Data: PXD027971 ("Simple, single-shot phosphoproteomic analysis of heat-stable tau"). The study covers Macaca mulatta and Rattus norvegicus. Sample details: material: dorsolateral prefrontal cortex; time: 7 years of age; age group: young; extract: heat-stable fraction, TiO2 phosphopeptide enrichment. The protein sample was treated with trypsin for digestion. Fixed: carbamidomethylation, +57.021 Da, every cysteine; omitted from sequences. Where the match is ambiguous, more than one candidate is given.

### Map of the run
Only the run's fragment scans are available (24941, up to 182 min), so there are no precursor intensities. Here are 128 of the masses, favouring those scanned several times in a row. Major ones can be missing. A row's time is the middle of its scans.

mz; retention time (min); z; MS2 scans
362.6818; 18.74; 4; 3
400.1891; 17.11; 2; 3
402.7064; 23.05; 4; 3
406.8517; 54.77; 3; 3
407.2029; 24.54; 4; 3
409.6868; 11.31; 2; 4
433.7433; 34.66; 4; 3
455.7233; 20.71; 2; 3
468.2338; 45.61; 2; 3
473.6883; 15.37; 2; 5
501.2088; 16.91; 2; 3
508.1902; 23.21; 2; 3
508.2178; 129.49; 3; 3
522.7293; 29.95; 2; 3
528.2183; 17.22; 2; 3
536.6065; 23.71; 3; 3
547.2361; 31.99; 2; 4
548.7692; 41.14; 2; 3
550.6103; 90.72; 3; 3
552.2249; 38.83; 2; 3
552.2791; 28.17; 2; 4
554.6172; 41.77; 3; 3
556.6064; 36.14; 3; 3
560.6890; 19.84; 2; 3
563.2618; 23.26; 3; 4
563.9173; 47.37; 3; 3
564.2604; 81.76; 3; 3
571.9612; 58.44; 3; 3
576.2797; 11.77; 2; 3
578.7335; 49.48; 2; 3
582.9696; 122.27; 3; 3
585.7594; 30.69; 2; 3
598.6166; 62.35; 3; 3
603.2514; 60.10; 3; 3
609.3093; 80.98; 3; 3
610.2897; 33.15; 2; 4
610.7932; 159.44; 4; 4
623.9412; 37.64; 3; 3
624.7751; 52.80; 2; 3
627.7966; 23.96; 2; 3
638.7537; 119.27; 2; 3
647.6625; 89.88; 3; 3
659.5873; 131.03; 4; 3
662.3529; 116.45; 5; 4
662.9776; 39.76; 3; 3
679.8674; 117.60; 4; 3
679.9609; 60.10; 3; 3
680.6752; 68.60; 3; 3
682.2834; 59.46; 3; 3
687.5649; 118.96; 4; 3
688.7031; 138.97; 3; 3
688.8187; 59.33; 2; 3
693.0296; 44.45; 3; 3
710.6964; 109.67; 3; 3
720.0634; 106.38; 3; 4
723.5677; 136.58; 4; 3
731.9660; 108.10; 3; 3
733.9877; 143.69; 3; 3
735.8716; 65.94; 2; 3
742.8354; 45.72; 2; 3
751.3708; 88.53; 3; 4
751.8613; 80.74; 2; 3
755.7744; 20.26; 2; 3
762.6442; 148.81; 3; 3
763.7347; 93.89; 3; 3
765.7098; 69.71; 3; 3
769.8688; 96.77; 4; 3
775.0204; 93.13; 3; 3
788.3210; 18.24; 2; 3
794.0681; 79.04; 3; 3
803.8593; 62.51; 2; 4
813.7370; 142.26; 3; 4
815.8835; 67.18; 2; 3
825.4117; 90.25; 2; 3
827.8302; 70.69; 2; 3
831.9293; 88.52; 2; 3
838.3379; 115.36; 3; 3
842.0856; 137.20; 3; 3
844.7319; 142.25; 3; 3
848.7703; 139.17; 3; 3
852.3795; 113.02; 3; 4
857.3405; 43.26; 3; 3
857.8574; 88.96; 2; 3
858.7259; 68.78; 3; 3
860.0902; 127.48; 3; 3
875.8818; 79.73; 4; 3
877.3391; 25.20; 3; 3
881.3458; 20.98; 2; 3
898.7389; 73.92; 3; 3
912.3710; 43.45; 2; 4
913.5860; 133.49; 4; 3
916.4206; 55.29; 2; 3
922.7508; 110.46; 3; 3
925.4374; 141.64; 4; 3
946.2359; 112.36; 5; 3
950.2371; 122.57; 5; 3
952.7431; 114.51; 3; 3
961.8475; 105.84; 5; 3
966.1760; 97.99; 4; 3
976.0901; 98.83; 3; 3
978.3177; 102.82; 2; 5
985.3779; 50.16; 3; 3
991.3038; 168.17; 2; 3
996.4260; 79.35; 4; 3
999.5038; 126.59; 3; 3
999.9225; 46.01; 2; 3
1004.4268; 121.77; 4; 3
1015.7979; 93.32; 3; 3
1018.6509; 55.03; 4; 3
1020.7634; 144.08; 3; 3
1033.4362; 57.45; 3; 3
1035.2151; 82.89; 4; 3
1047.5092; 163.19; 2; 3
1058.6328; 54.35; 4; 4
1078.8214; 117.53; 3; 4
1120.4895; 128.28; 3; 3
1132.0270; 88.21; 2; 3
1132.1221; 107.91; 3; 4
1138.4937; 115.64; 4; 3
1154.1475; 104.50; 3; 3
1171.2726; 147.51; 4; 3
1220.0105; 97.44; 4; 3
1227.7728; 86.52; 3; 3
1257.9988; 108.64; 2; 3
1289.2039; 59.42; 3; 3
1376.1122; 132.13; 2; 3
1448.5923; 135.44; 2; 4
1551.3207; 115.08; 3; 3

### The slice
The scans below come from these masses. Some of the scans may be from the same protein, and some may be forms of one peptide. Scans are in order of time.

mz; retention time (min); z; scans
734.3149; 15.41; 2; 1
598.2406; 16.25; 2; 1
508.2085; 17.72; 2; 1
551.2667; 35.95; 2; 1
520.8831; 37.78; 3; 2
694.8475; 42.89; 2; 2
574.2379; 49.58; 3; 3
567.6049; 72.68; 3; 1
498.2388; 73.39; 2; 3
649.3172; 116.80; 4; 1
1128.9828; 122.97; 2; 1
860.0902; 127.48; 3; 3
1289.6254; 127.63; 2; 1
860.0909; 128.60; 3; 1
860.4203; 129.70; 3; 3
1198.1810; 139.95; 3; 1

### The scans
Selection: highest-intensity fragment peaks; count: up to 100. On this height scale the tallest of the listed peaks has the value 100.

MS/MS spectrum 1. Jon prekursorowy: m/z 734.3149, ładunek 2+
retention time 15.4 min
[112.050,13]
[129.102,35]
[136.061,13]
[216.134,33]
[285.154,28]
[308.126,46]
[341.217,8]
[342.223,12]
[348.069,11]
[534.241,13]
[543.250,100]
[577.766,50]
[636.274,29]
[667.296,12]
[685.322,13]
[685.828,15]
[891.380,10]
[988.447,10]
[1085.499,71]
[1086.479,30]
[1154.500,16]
Suggested sequence: SKS[+79.9663]PPSHSGSSSSR - good
From: non-specific serine/threonine protein kinase (TTBK2, F6TG77)
Peak annotations: 543.250 [y11++]; 1085.499 [y11]; 577.766 [y12-H3PO4++]; 216.134 [b2]; 285.154 [b3-H3PO4]; 1154.500 [y12-H3PO4]; 685.828 [prec-H3PO4++ M+1]; 685.322 [prec-H3PO4++]; 534.241 [y11-H2O++]; 667.296 [y7]; 988.447 [y10]; 891.380 [y9]

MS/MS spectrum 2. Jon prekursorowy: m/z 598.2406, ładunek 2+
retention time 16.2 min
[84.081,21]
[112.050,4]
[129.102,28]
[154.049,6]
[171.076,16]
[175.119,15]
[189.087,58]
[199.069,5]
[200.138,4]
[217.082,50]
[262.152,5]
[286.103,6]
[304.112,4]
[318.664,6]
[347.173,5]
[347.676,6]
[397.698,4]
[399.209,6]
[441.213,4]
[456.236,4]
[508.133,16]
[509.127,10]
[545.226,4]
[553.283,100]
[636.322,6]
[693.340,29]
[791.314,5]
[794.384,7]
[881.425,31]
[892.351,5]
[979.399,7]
Suggested sequence: SESTGT[+79.9663]PGHSR - firm
From: Oxidation resistance protein 1 (EGK_19198, A0A8J8Y6V7)
Peak annotations: 553.283 [y5]; 189.087 [a2]; 217.082 [b2]; 881.425 [y9-H3PO4]; 693.340 [y7-H3PO4]; 175.119 [y1]; 794.384 [y8-H3PO4]; 979.399 [y9]; 636.322 [y6-H3PO4]; 286.103 [b3-H2O]; 318.664 [y6-H3PO4++]; 399.209 [y3]; 791.314 [y7]; 262.152 [y2]; 892.351 [y8]; 347.173 [y7-H3PO4++]; 199.069 [b2-H2O]; 441.213 [y9-H3PO4++]; 304.112 [b3]; 545.226 [b6-H3PO4]; 397.698 [y8-H3PO4++]; 456.236 [y4]

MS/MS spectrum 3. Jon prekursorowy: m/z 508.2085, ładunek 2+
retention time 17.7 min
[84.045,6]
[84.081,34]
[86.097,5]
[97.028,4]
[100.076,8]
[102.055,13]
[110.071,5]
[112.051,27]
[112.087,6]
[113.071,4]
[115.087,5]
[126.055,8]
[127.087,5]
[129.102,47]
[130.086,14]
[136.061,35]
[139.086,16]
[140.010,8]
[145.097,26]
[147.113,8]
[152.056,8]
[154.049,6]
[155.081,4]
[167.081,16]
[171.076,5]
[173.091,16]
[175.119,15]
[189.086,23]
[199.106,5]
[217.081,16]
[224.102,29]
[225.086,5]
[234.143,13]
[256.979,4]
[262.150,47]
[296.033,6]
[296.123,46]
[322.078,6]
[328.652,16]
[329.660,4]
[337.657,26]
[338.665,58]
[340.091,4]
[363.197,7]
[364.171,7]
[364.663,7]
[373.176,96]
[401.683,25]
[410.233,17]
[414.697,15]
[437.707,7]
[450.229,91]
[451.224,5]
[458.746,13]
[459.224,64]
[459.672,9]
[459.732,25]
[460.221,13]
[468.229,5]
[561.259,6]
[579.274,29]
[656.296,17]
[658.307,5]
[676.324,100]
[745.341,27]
Suggested sequence: ATS[+79.9663]PESTSR - firm
From: Formin-binding protein 4 (Fnbp4, A6HN70, Rattus norvegicus)
Peak annotations: 676.324 [y6]; 373.176 [y7-H3PO4++]; 450.229 [y4]; 338.665 [y6++]; 262.150 [y2]; 579.274 [y5]; 745.341 [y7-H3PO4]; 145.097 [a2]; 189.086 [internal ST]; 173.091 [b2]; 217.081 [internal ES]; 175.119 [y1]; 102.055 [immonium E]; 363.197 [y3]; 561.259 [y5-H2O]; 112.087 [immonium R-NH3]; 84.045 [immonium E-H2O]; 322.078 [b3-H2O]; 171.076 [internal ST-H2O]; 340.091 [b3]; 329.660 [y6-H2O++]; 155.081 [b2-H2O]

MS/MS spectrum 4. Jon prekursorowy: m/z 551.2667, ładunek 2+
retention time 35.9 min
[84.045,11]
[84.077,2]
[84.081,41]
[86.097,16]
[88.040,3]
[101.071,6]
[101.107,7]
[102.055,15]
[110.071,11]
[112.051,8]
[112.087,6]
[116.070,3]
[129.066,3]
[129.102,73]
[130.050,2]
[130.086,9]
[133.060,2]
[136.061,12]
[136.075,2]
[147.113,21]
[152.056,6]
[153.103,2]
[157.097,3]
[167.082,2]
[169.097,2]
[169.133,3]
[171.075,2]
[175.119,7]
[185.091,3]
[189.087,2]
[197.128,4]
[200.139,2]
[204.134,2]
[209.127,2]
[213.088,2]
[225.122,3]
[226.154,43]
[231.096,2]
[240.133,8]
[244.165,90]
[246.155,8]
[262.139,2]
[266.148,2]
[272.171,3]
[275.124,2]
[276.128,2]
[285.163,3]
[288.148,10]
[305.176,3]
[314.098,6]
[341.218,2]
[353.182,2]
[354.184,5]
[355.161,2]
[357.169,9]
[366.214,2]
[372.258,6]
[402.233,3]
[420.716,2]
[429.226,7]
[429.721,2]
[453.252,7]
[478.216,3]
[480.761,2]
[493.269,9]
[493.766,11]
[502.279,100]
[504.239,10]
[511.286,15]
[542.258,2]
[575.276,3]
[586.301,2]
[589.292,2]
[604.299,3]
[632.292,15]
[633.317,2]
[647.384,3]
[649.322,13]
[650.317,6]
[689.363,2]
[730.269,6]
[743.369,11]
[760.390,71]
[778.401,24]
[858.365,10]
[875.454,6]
Suggested sequence: RMS[+79.9663]FQKPK - firm
From: Oxidation resistance protein 1 (EGK_19198, A0A8J8Y6V7)
Peak annotations: 502.279 [prec-H3PO4++]; 244.165 [y2]; 129.102 [y1-H2O]; 760.390 [b6-H3PO4]; 226.154 [y2-H2O]; 84.081 [immonium K-NH3]; 147.113 [y1]; 632.292 [b5-H3PO4]; 84.045 [immonium Q-NH3]; 858.365 [b6]; 504.239 [b4-H3PO4]; 288.148 [b2]; 357.169 [b3-H3PO4]; 130.086 [y1-NH3]; 429.226 [b7-H3PO4++]; 101.107 [immonium K]; 730.269 [b5]; 112.087 [immonium R-NH3]; 101.071 [immonium Q]; 372.258 [y3]; 647.384 [y5]; 478.216 [b7++]; 542.258 [prec-H2O++]

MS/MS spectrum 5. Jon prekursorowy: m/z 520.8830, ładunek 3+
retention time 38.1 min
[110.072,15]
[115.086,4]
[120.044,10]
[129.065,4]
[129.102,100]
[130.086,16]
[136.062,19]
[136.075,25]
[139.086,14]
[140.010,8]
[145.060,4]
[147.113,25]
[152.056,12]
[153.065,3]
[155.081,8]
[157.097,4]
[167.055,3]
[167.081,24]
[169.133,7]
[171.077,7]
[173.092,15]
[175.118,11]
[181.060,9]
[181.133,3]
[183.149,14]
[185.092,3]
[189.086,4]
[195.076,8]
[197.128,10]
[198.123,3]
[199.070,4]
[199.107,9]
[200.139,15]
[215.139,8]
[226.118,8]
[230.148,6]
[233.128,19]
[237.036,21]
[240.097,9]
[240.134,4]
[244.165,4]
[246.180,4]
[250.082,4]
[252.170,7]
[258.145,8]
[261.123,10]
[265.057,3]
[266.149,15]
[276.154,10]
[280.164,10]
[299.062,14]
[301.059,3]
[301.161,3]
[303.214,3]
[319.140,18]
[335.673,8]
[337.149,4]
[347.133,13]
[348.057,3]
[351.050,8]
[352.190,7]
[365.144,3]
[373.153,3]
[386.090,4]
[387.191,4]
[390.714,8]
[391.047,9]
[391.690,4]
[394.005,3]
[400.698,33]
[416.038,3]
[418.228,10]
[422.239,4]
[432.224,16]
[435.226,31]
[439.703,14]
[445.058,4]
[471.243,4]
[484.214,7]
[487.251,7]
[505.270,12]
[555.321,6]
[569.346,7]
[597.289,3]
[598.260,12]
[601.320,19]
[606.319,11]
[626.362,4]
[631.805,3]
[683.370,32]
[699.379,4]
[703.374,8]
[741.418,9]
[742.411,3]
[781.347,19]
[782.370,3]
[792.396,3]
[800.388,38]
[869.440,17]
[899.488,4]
Suggested sequence: ESS[+79.9663]PIPS[+79.9663]PTSDRK - tentative; alternatively ES[+79.9663]SPIPS[+79.9663]PTSDRK - speculative
From: Spectrin beta chain (SPTBN1, I0FIZ4)
Peak annotations, taking the likeliest candidate: 129.102 [y1-H2O]; 435.226 [y8-H3PO4++]; 147.113 [y1]; 869.440 [y8-H3PO4]; 130.086 [y1-NH3]; 505.270 [y4]; 606.319 [y5]; 703.374 [y6]; 352.190 [y6++]; 484.214 [y8++]; 189.086 [a2]; 199.070 [b2-H2O]; 303.214 [y2]

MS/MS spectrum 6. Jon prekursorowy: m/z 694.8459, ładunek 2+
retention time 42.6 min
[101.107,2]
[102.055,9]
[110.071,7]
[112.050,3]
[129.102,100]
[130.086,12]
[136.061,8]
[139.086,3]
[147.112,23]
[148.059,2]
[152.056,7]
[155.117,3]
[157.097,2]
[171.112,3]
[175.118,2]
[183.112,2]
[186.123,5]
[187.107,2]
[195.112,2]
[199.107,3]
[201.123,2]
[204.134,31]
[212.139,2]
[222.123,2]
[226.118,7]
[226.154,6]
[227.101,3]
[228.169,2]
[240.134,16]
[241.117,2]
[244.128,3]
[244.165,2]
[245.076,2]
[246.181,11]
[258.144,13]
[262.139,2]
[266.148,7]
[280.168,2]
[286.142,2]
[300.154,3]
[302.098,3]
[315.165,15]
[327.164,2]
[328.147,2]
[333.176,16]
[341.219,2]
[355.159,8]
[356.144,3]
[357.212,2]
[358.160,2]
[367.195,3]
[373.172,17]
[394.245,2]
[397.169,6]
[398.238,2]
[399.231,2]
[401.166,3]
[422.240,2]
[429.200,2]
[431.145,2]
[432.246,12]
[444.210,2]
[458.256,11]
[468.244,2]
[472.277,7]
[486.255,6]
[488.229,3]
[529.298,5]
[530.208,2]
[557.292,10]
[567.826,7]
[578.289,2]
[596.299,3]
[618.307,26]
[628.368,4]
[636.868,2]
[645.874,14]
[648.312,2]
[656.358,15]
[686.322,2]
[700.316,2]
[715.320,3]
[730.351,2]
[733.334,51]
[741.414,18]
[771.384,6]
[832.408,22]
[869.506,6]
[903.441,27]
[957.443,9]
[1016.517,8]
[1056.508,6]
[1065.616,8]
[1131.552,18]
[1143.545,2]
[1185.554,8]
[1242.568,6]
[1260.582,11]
Suggested sequence: EKSY[+79.9663]KAAVVEGK - fair
From: Calsyntenin-1 (Clstn1, Q6Q0N0, Rattus norvegicus), if the peptide is right
Peak annotations: 129.102 [y1-H2O]; 204.134 [y2]; 147.112 [y1]; 1131.552 [y10]; 333.176 [y3]; 240.134 [b2-H2O]; 656.358 [y7-NH3]; 315.165 [y3-H2O]; 258.144 [b2]; 432.246 [y4]; 130.086 [y1-NH3]; 102.055 [a1]; 957.443 [b8]; 1185.554 [b10]; 1242.568 [b11]; 1056.508 [b9]; 186.123 [y2-H2O]; 101.107 [immonium K]; 341.219 [internal AAVV]; 328.147 [b3-NH3]; 241.117 [b2-NH3]; 327.164 [b3-H2O]; 187.107 [y2-NH3]

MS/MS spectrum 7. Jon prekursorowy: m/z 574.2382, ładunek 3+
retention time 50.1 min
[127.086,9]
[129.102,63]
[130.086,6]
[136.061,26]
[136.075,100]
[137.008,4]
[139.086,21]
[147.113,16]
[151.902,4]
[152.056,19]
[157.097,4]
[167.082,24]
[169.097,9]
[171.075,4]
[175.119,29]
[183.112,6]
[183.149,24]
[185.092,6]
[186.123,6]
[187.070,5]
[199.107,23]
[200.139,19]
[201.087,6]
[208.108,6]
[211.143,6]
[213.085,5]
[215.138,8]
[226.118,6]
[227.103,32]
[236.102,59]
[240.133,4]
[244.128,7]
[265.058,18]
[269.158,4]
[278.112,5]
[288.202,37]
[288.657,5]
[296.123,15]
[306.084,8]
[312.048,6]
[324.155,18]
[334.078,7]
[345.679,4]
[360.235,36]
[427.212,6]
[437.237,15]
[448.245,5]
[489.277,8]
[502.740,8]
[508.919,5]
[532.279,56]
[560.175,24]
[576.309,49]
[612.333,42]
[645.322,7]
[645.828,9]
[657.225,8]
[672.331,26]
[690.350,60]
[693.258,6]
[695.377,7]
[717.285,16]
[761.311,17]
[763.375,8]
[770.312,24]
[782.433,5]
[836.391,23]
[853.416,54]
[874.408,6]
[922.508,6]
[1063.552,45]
Suggested sequence: S[+79.9663]PS[+79.9663]PEPIYNSEGKR - firm
From: Splicing factor 1 (SF1, H9EPF7)
Peak annotations: 136.075 [immonium Y]; 690.350 [y6]; 532.279 [y9++]; 853.416 [y7]; 576.309 [y5]; 1063.552 [y9]; 360.235 [y3]; 227.103 [internal PE]; 175.119 [y1]; 183.149 [internal PI-CO]; 167.082 [b2-H3PO4]; 560.175 [b5-H3PO4]; 770.312 [b7-H3PO4]; 199.107 [internal PE-CO]; 836.391 [y7-NH3]; 265.058 [b2]; 324.155 [internal PEP]; 437.237 [internal PEPI]; 645.828 [y11++ M+1]; 489.277 [y4]; 657.225 [b6-H3PO4]; 334.078 [b3-H3PO4]; 645.322 [y11++]; 211.143 [internal PI]; 427.212 [y7++]; 186.123 [internal GK]; 288.657 [y5++]; 278.112 [internal YN]; 187.070 [internal EG]; 345.679 [y6++]

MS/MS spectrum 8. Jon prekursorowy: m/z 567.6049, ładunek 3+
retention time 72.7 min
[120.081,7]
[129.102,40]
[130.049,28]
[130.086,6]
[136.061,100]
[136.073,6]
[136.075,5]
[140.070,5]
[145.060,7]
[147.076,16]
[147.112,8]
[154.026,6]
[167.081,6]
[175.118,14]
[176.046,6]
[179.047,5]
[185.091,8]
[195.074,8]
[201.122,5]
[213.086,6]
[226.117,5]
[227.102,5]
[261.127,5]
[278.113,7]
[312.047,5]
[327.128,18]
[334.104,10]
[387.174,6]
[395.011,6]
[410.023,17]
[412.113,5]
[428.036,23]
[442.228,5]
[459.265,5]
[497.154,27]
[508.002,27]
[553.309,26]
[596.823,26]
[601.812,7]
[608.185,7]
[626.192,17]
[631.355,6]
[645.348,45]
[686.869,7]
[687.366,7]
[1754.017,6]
Suggested sequence: ETT[+79.9663]PSSTFTGIRPAR - good
From: Oxidation resistance protein 1 (EGK_19198, A0A8J8Y6V7)
Peak annotations: 645.348 [y12++]; 553.309 [y10++]; 596.823 [y11++]; 175.118 [y1]; 687.366 [y13-H3PO4++ M+1]; 120.081 [immonium F]; 686.869 [y13-H3PO4++]; 213.086 [b2-H2O]; 459.265 [y8++]; 412.113 [b3]

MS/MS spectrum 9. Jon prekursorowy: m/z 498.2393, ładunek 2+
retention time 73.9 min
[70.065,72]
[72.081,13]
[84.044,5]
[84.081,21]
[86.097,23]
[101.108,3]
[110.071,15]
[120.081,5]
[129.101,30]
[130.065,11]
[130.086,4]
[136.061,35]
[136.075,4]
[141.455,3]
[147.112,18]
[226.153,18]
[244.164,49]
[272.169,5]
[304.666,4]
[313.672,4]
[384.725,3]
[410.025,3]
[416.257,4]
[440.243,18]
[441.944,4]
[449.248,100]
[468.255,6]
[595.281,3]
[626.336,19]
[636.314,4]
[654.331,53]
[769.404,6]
Suggested sequence: KPNWAT[+79.9663]AK - speculative
From: Uncharacterized protein (EGK_01608, F7EBH4), if the peptide is right
Peak annotations: 449.248 [prec-H3PO4++]; 70.065 [immonium P]; 129.101 [y1-H2O]; 84.081 [immonium K-NH3]; 226.153 [b2]; 147.112 [y1]; 769.404 [y7-H3PO4]; 130.086 [y1-NH3]; 101.108 [a1]

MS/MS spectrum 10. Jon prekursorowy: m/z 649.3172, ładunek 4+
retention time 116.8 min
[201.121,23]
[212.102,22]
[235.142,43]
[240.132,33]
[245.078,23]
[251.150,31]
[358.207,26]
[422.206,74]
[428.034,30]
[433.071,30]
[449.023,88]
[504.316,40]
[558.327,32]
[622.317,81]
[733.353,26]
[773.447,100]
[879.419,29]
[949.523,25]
Suggested sequence: VYKLPTAVSLYS[+79.9663]PTDEQSIM[+15.9949]QK - speculative; alternatively VYKLPTAVS[+79.9663]LYSPTDEQSIM[+15.9949]QK - speculative
From: Protein piccolo (PCLO, F7HKA9), if the peptide is right
Peak annotations, taking the likeliest candidate: 773.447 [b7]; 622.317 [y5]; 422.206 [y3]; 235.142 [a2]; 504.316 [b4]; 879.419 [y7]; 358.207 [y3-CH4SO]; 733.353 [y6-NH3]; 245.078 [internal DE]; 201.121 [internal SL]

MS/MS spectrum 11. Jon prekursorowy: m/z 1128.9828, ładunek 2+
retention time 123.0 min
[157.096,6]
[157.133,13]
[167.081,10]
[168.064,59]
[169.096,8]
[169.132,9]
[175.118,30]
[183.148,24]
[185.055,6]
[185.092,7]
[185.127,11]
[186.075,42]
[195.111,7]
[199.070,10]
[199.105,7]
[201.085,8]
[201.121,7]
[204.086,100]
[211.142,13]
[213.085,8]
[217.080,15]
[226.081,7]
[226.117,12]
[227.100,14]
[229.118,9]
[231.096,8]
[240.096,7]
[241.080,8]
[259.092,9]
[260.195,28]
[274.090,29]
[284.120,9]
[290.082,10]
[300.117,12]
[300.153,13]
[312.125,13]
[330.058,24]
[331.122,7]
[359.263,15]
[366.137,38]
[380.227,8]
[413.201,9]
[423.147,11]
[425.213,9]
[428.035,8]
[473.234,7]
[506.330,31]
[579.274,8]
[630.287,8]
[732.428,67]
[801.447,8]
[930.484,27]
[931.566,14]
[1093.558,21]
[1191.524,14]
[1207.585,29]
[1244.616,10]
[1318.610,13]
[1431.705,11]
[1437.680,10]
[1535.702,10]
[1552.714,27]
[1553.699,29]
Suggested sequence: ALDSGYDTENYES[+79.9663]PEFVLK - firm
From: non-specific serine/threonine protein kinase (AATK, A0A5F8AIF6)
Peak annotations: 732.428 [y6]; 506.330 [y4]; 1207.585 [y10-H3PO4]; 260.195 [y2]; 1552.714 [y13-H3PO4]; 930.484 [y8-H3PO4]; 1093.558 [y9-H3PO4]; 359.263 [y3]; 1191.524 [y9]; 300.153 [b3]; 157.133 [a2]; 423.147 [internal DSGY]; 185.127 [b2]; 1437.680 [y12-H3PO4]; 801.447 [y7-H3PO4]; 473.234 [internal PEFV]

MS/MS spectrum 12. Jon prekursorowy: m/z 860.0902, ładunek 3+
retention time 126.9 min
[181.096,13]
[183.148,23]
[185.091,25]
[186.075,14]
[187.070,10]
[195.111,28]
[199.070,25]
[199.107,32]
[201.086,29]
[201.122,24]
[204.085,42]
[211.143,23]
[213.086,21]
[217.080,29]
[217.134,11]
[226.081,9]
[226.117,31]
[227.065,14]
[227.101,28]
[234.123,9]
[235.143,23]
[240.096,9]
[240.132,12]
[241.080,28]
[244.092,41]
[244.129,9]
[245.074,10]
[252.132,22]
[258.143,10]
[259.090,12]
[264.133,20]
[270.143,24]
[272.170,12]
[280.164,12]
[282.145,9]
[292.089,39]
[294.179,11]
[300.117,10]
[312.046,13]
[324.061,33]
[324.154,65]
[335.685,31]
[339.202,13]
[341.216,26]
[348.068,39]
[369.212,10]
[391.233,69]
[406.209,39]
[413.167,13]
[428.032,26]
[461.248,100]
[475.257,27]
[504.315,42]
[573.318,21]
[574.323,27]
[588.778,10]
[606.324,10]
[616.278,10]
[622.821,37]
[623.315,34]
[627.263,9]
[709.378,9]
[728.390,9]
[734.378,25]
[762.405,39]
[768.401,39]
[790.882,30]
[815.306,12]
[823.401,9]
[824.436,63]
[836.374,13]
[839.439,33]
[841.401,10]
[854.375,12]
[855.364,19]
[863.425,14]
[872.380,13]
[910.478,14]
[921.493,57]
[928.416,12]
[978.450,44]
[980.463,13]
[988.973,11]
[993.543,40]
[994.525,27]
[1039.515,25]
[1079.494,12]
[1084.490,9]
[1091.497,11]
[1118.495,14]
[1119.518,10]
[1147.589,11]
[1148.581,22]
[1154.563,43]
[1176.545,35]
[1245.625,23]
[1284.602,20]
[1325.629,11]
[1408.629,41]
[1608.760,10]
Suggested sequence: VYKLPT[+79.9663]AVSLYSPTDEQSIMQK - tentative; alternatively VYKLPTAVS[+79.9663]LYSPTDEQSIMQK - speculative; alternatively VYKLPTAVSLYS[+79.9663]PTDEQSIMQK - speculative
From: Protein piccolo (PCLO, F7HKA9)
Peak annotations, taking the likeliest candidate: 391.233 [b3]; 978.450 [y8]; 504.315 [b4]; 1408.629 [y12-H2O]; 406.209 [y3]; 1176.545 [y10]; 1039.515 [b9]; 734.378 [y6]; 235.143 [a2]; 863.425 [y7]; 1079.494 [y9]; 988.973 [y18-H3PO4++]; 1608.760 [y14-H2O]; 588.778 [y10++]; 606.324 [y5]; 258.143 [y2-NH3]

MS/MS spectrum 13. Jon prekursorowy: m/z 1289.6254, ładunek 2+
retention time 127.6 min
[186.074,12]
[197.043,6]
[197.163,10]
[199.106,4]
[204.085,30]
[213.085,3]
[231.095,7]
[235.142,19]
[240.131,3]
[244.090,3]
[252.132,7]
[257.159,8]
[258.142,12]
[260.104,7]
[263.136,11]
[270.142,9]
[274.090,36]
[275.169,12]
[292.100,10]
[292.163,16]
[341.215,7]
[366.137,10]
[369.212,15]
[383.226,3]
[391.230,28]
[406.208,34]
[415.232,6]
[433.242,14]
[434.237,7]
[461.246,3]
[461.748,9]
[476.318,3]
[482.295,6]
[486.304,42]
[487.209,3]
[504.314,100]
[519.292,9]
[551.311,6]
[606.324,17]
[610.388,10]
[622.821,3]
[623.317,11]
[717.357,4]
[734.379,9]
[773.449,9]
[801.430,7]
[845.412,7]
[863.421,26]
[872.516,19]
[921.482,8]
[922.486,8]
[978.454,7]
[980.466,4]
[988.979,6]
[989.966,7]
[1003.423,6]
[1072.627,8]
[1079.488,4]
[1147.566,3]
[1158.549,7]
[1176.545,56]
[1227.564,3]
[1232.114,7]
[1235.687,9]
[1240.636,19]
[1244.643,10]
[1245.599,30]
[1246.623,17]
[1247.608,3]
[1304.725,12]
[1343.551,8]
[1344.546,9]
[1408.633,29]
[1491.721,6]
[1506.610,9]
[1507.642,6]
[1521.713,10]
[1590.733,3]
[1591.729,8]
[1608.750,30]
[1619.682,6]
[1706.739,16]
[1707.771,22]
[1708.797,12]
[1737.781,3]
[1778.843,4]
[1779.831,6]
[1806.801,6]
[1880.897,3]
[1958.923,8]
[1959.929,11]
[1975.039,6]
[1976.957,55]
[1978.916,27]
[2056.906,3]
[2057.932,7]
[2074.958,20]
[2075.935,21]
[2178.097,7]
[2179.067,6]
Suggested sequence: VYKLPTAVSLYS[+79.9663]PTDEQSIMQK - firm
From: Protein piccolo (PCLO, F7HKA9)
Peak annotations: 504.314 [b4]; 1176.545 [y10]; 1976.957 [y18-H3PO4]; 486.304 [b4-H2O]; 406.208 [y3]; 1608.750 [y14-H3PO4]; 1408.633 [y12-H3PO4]; 391.230 [b3]; 863.421 [y7]; 2074.958 [y18]; 872.516 [b8]; 235.142 [a2]; 1240.636 [prec-H3PO4++]; 606.324 [y5]; 1706.739 [y14]; 292.163 [internal YK]; 369.212 [internal PTAV]; 258.142 [y2-NH3]; 1304.725 [b12-H3PO4]; 275.169 [y2]; 263.136 [b2]; 1521.713 [y13-H3PO4]; 270.142 [internal PTA]; 519.292 [y4]; 773.449 [b7]; 1506.610 [y12]; 1235.687 [b11]; 1344.546 [y11 M+1]; 734.379 [y6]; 1072.627 [b10]; 257.159 [y2-H2O]; 1343.551 [y11]; 978.454 [y8]; 1158.549 [y20++]; 252.132 [internal PTA-H2O]; 845.412 [y7-H2O]; 260.104 [internal MQ]; 2057.932 [y18-NH3]; 988.979 [y18-H3PO4++]; 1619.682 [y13]; 199.106 [internal PT]; 717.357 [y6-NH3]; 1778.843 [y16-H3PO4]; 1079.488 [y9]; 2056.906 [y18-H2O]; 476.318 [a4]; 383.226 [internal LPTA]

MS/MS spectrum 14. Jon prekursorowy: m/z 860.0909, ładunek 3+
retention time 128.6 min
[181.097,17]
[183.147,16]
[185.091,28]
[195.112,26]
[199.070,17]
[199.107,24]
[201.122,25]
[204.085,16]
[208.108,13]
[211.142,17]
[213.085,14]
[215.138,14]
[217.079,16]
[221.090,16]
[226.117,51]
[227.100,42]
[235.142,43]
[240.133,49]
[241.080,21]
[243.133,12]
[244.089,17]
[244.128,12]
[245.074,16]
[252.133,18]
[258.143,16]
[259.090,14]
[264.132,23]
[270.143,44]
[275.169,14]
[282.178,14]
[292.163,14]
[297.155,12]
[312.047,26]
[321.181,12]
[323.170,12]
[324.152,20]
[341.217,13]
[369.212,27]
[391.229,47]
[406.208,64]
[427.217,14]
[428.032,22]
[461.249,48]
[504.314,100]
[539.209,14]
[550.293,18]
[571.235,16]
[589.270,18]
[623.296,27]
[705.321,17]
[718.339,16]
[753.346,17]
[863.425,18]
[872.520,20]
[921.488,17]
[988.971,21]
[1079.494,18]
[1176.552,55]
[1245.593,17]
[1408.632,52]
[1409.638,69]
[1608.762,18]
Same neutral mass as scan 13, at another charge. Recurring here: that scan's b3, b4, b8, y2, y3, y7, y9 and y10.
Suggested sequence: VYKLPTAVSLYS[+79.9663]PTDEQSIMQK - fair; alternatively VYKLPTAVS[+79.9663]LYSPTDEQSIMQK - speculative
From: Protein piccolo (PCLO, F7HKA9)
Peak annotations, taking the likeliest candidate: 504.314 [b4]; 1409.638 [y12-H3PO4 M+1]; 406.208 [y3]; 1176.552 [y10]; 1408.632 [y12-H3PO4]; 391.229 [b3]; 270.143 [internal PTA]; 235.142 [a2]; 369.212 [internal PTAV]; 623.296 [y11-H3PO4++]; 988.971 [y18-H3PO4++]; 872.520 [b8]; 863.425 [y7]; 252.133 [internal PTA-H2O]; 1079.494 [y9]; 1608.762 [y14-H3PO4]; 571.235 [internal PTDEQ]; 258.143 [y2-NH3]; 275.169 [y2]

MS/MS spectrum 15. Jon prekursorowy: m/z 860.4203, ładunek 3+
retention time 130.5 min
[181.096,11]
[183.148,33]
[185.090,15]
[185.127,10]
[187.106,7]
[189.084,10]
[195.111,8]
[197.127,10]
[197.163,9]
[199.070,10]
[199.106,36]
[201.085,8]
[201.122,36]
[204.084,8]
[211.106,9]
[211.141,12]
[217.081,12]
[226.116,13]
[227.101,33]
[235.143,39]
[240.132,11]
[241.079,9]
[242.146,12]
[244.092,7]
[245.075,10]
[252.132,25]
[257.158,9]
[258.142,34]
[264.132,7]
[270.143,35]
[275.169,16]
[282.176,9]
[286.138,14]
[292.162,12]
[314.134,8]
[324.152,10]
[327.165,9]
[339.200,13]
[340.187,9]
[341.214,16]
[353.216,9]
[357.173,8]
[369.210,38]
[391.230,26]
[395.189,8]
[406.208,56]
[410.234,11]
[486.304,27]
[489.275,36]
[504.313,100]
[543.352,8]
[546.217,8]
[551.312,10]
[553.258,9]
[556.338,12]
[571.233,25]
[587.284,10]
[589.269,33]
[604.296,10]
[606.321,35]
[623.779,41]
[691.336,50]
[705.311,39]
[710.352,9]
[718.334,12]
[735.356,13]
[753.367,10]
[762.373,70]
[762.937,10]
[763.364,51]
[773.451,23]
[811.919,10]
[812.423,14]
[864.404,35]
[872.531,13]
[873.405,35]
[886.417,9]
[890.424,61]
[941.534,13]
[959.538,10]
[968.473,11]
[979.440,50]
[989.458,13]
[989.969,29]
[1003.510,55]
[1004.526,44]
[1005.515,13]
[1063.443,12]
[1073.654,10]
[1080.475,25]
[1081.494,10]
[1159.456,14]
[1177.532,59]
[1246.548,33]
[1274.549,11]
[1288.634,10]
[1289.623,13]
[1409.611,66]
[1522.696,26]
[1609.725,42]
Against scan 13, this peptide measures about 1.00 Da heavier. The peaks in common include scan 13's b3, b4, b7, b8, y2, y3 and y5. Moved by the same mass: that scan's y7 to 864.404, y8 to 979.440.
Suggested sequence: VYKLPTAVSLYSPT[+79.9663]DEQ[+0.9840]SIMQK - good
From: Protein piccolo (PCLO, F7HKA9)
Peak annotations: 504.313 [b4]; 1409.611 [y12-H3PO4]; 890.424 [y16-H3PO4++]; 406.208 [y3]; 979.440 [y8]; 1609.725 [y14-H3PO4]; 623.779 [y11-H3PO4++]; 705.311 [y12-H3PO4++]; 235.143 [a2]; 369.210 [internal PTAV]; 270.143 [internal PTA]; 864.404 [y7]; 606.321 [y5]; 258.142 [y2-NH3]; 1246.548 [y11-H3PO4]; 486.304 [b4-H2O]; 391.230 [b3]; 1522.696 [y13-H3PO4]; 252.132 [internal PTA-H2O]; 773.451 [b7]; 275.169 [y2]; 735.356 [y6]; 872.531 [b8]; 989.458 [y18-H3PO4++]; 941.534 [b9-H2O]; 718.334 [y6-NH3]; 959.538 [b9]; 257.158 [y2-H2O]

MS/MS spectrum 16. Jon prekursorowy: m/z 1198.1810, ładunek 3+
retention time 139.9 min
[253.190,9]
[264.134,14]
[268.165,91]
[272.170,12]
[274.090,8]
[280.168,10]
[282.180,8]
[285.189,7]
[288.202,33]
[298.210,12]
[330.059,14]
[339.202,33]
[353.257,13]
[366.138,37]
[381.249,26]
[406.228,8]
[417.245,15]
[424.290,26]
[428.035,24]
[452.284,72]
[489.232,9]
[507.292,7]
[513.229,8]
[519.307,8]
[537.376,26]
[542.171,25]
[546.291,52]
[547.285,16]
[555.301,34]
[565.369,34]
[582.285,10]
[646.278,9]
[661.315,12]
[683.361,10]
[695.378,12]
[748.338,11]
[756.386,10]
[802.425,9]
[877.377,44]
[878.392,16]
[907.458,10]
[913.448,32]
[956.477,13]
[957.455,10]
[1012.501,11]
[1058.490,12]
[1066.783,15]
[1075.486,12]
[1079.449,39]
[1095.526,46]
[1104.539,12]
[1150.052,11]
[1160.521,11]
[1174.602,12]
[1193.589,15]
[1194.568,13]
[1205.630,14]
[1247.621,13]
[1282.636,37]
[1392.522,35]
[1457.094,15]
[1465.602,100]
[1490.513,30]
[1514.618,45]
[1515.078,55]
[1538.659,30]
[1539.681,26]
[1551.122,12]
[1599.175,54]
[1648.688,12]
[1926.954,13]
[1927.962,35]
Suggested sequence: LALPGLPAALEGRPDEEEEDS[+79.9663]EDSDESDEELR - good
From: non-specific serine/threonine protein kinase (AATK, A0A5F8AIF6)
Peak annotations: 1465.602 [y26-H3PO4++]; 268.165 [internal LPG]; 452.284 [b5]; 1599.175 [y29-H3PO4++]; 546.291 [y4]; 877.377 [y7]; 1079.449 [y9]; 1392.522 [y12-H3PO4]; 565.369 [b6]; 288.202 [y2]; 339.202 [internal ALPG]; 1490.513 [y12]; 1539.681 [b29-H3PO4++]; 381.249 [internal LPGL]; 537.376 [a6]; 424.290 [a5]; 417.245 [y3]; 661.315 [y5]; 298.210 [b3]; 748.338 [y6]; 282.180 [internal ALP]; 507.292 [internal PGLPAA]

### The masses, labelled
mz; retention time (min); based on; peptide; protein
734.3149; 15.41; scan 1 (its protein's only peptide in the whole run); SKS[+79.9663]PPSHSGSSSSR; TTBK2 (rests on one peptide)
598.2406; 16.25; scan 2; SESTGT[+79.9663]PGHSR; Oxidation resistance protein 1 (A0A8J8Y6V7)
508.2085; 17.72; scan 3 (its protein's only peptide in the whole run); ATS[+79.9663]PESTSR; Fnbp4 (rests on one peptide)
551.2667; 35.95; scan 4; RMS[+79.9663]FQKPK; Oxidation resistance protein 1 (A0A8J8Y6V7)
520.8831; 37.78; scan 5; ESS[+79.9663]PIPS[+79.9663]PTSDRK (site uncertain); SPTBN1
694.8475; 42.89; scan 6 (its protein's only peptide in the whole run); EKSY[+79.9663]KAAVVEGK (uncertain); Clstn1, if the peptide is right (rests on one peptide)
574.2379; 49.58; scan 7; S[+79.9663]PS[+79.9663]PEPIYNSEGKR; SF1
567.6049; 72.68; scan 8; ETT[+79.9663]PSSTFTGIRPAR; Oxidation resistance protein 1 (A0A8J8Y6V7)
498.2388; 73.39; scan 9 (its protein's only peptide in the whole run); KPNWAT[+79.9663]AK (only a guess); Uncharacterized protein (F7EBH4), if the peptide is right (rests on one peptide)
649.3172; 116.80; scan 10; VYKLPTAVSLYS[+79.9663]PTDEQSIM[+15.9949]QK (only a guess); PCLO, if the peptide is right
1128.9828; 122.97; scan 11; ALDSGYDTENYES[+79.9663]PEFVLK; AATK
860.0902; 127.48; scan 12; VYKLPT[+79.9663]AVSLYSPTDEQSIMQK (site uncertain); PCLO
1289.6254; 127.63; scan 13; VYKLPTAVSLYS[+79.9663]PTDEQSIMQK; PCLO
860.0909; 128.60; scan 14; VYKLPTAVSLYS[+79.9663]PTDEQSIMQK (site uncertain); PCLO
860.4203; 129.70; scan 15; VYKLPTAVSLYSPT[+79.9663]DEQ[+0.9840]SIMQK; PCLO
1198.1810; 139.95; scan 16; LALPGLPAALEGRPDEEEEDS[+79.9663]EDSDESDEELR; AATK

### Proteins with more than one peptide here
- Scans 2, 4 and 8: 3 peptides of Oxidation resistance protein 1 (EGK_19198, A0A8J8Y6V7). These scans cover residues 88-95, 183-197 and 385-395 of its 846 residues.
- Scans 11 and 16: 2 peptides of non-specific serine/threonine protein kinase (AATK, A0A5F8AIF6). These scans cover residues 1141-1159 and 1351-1382 of its 1578 residues.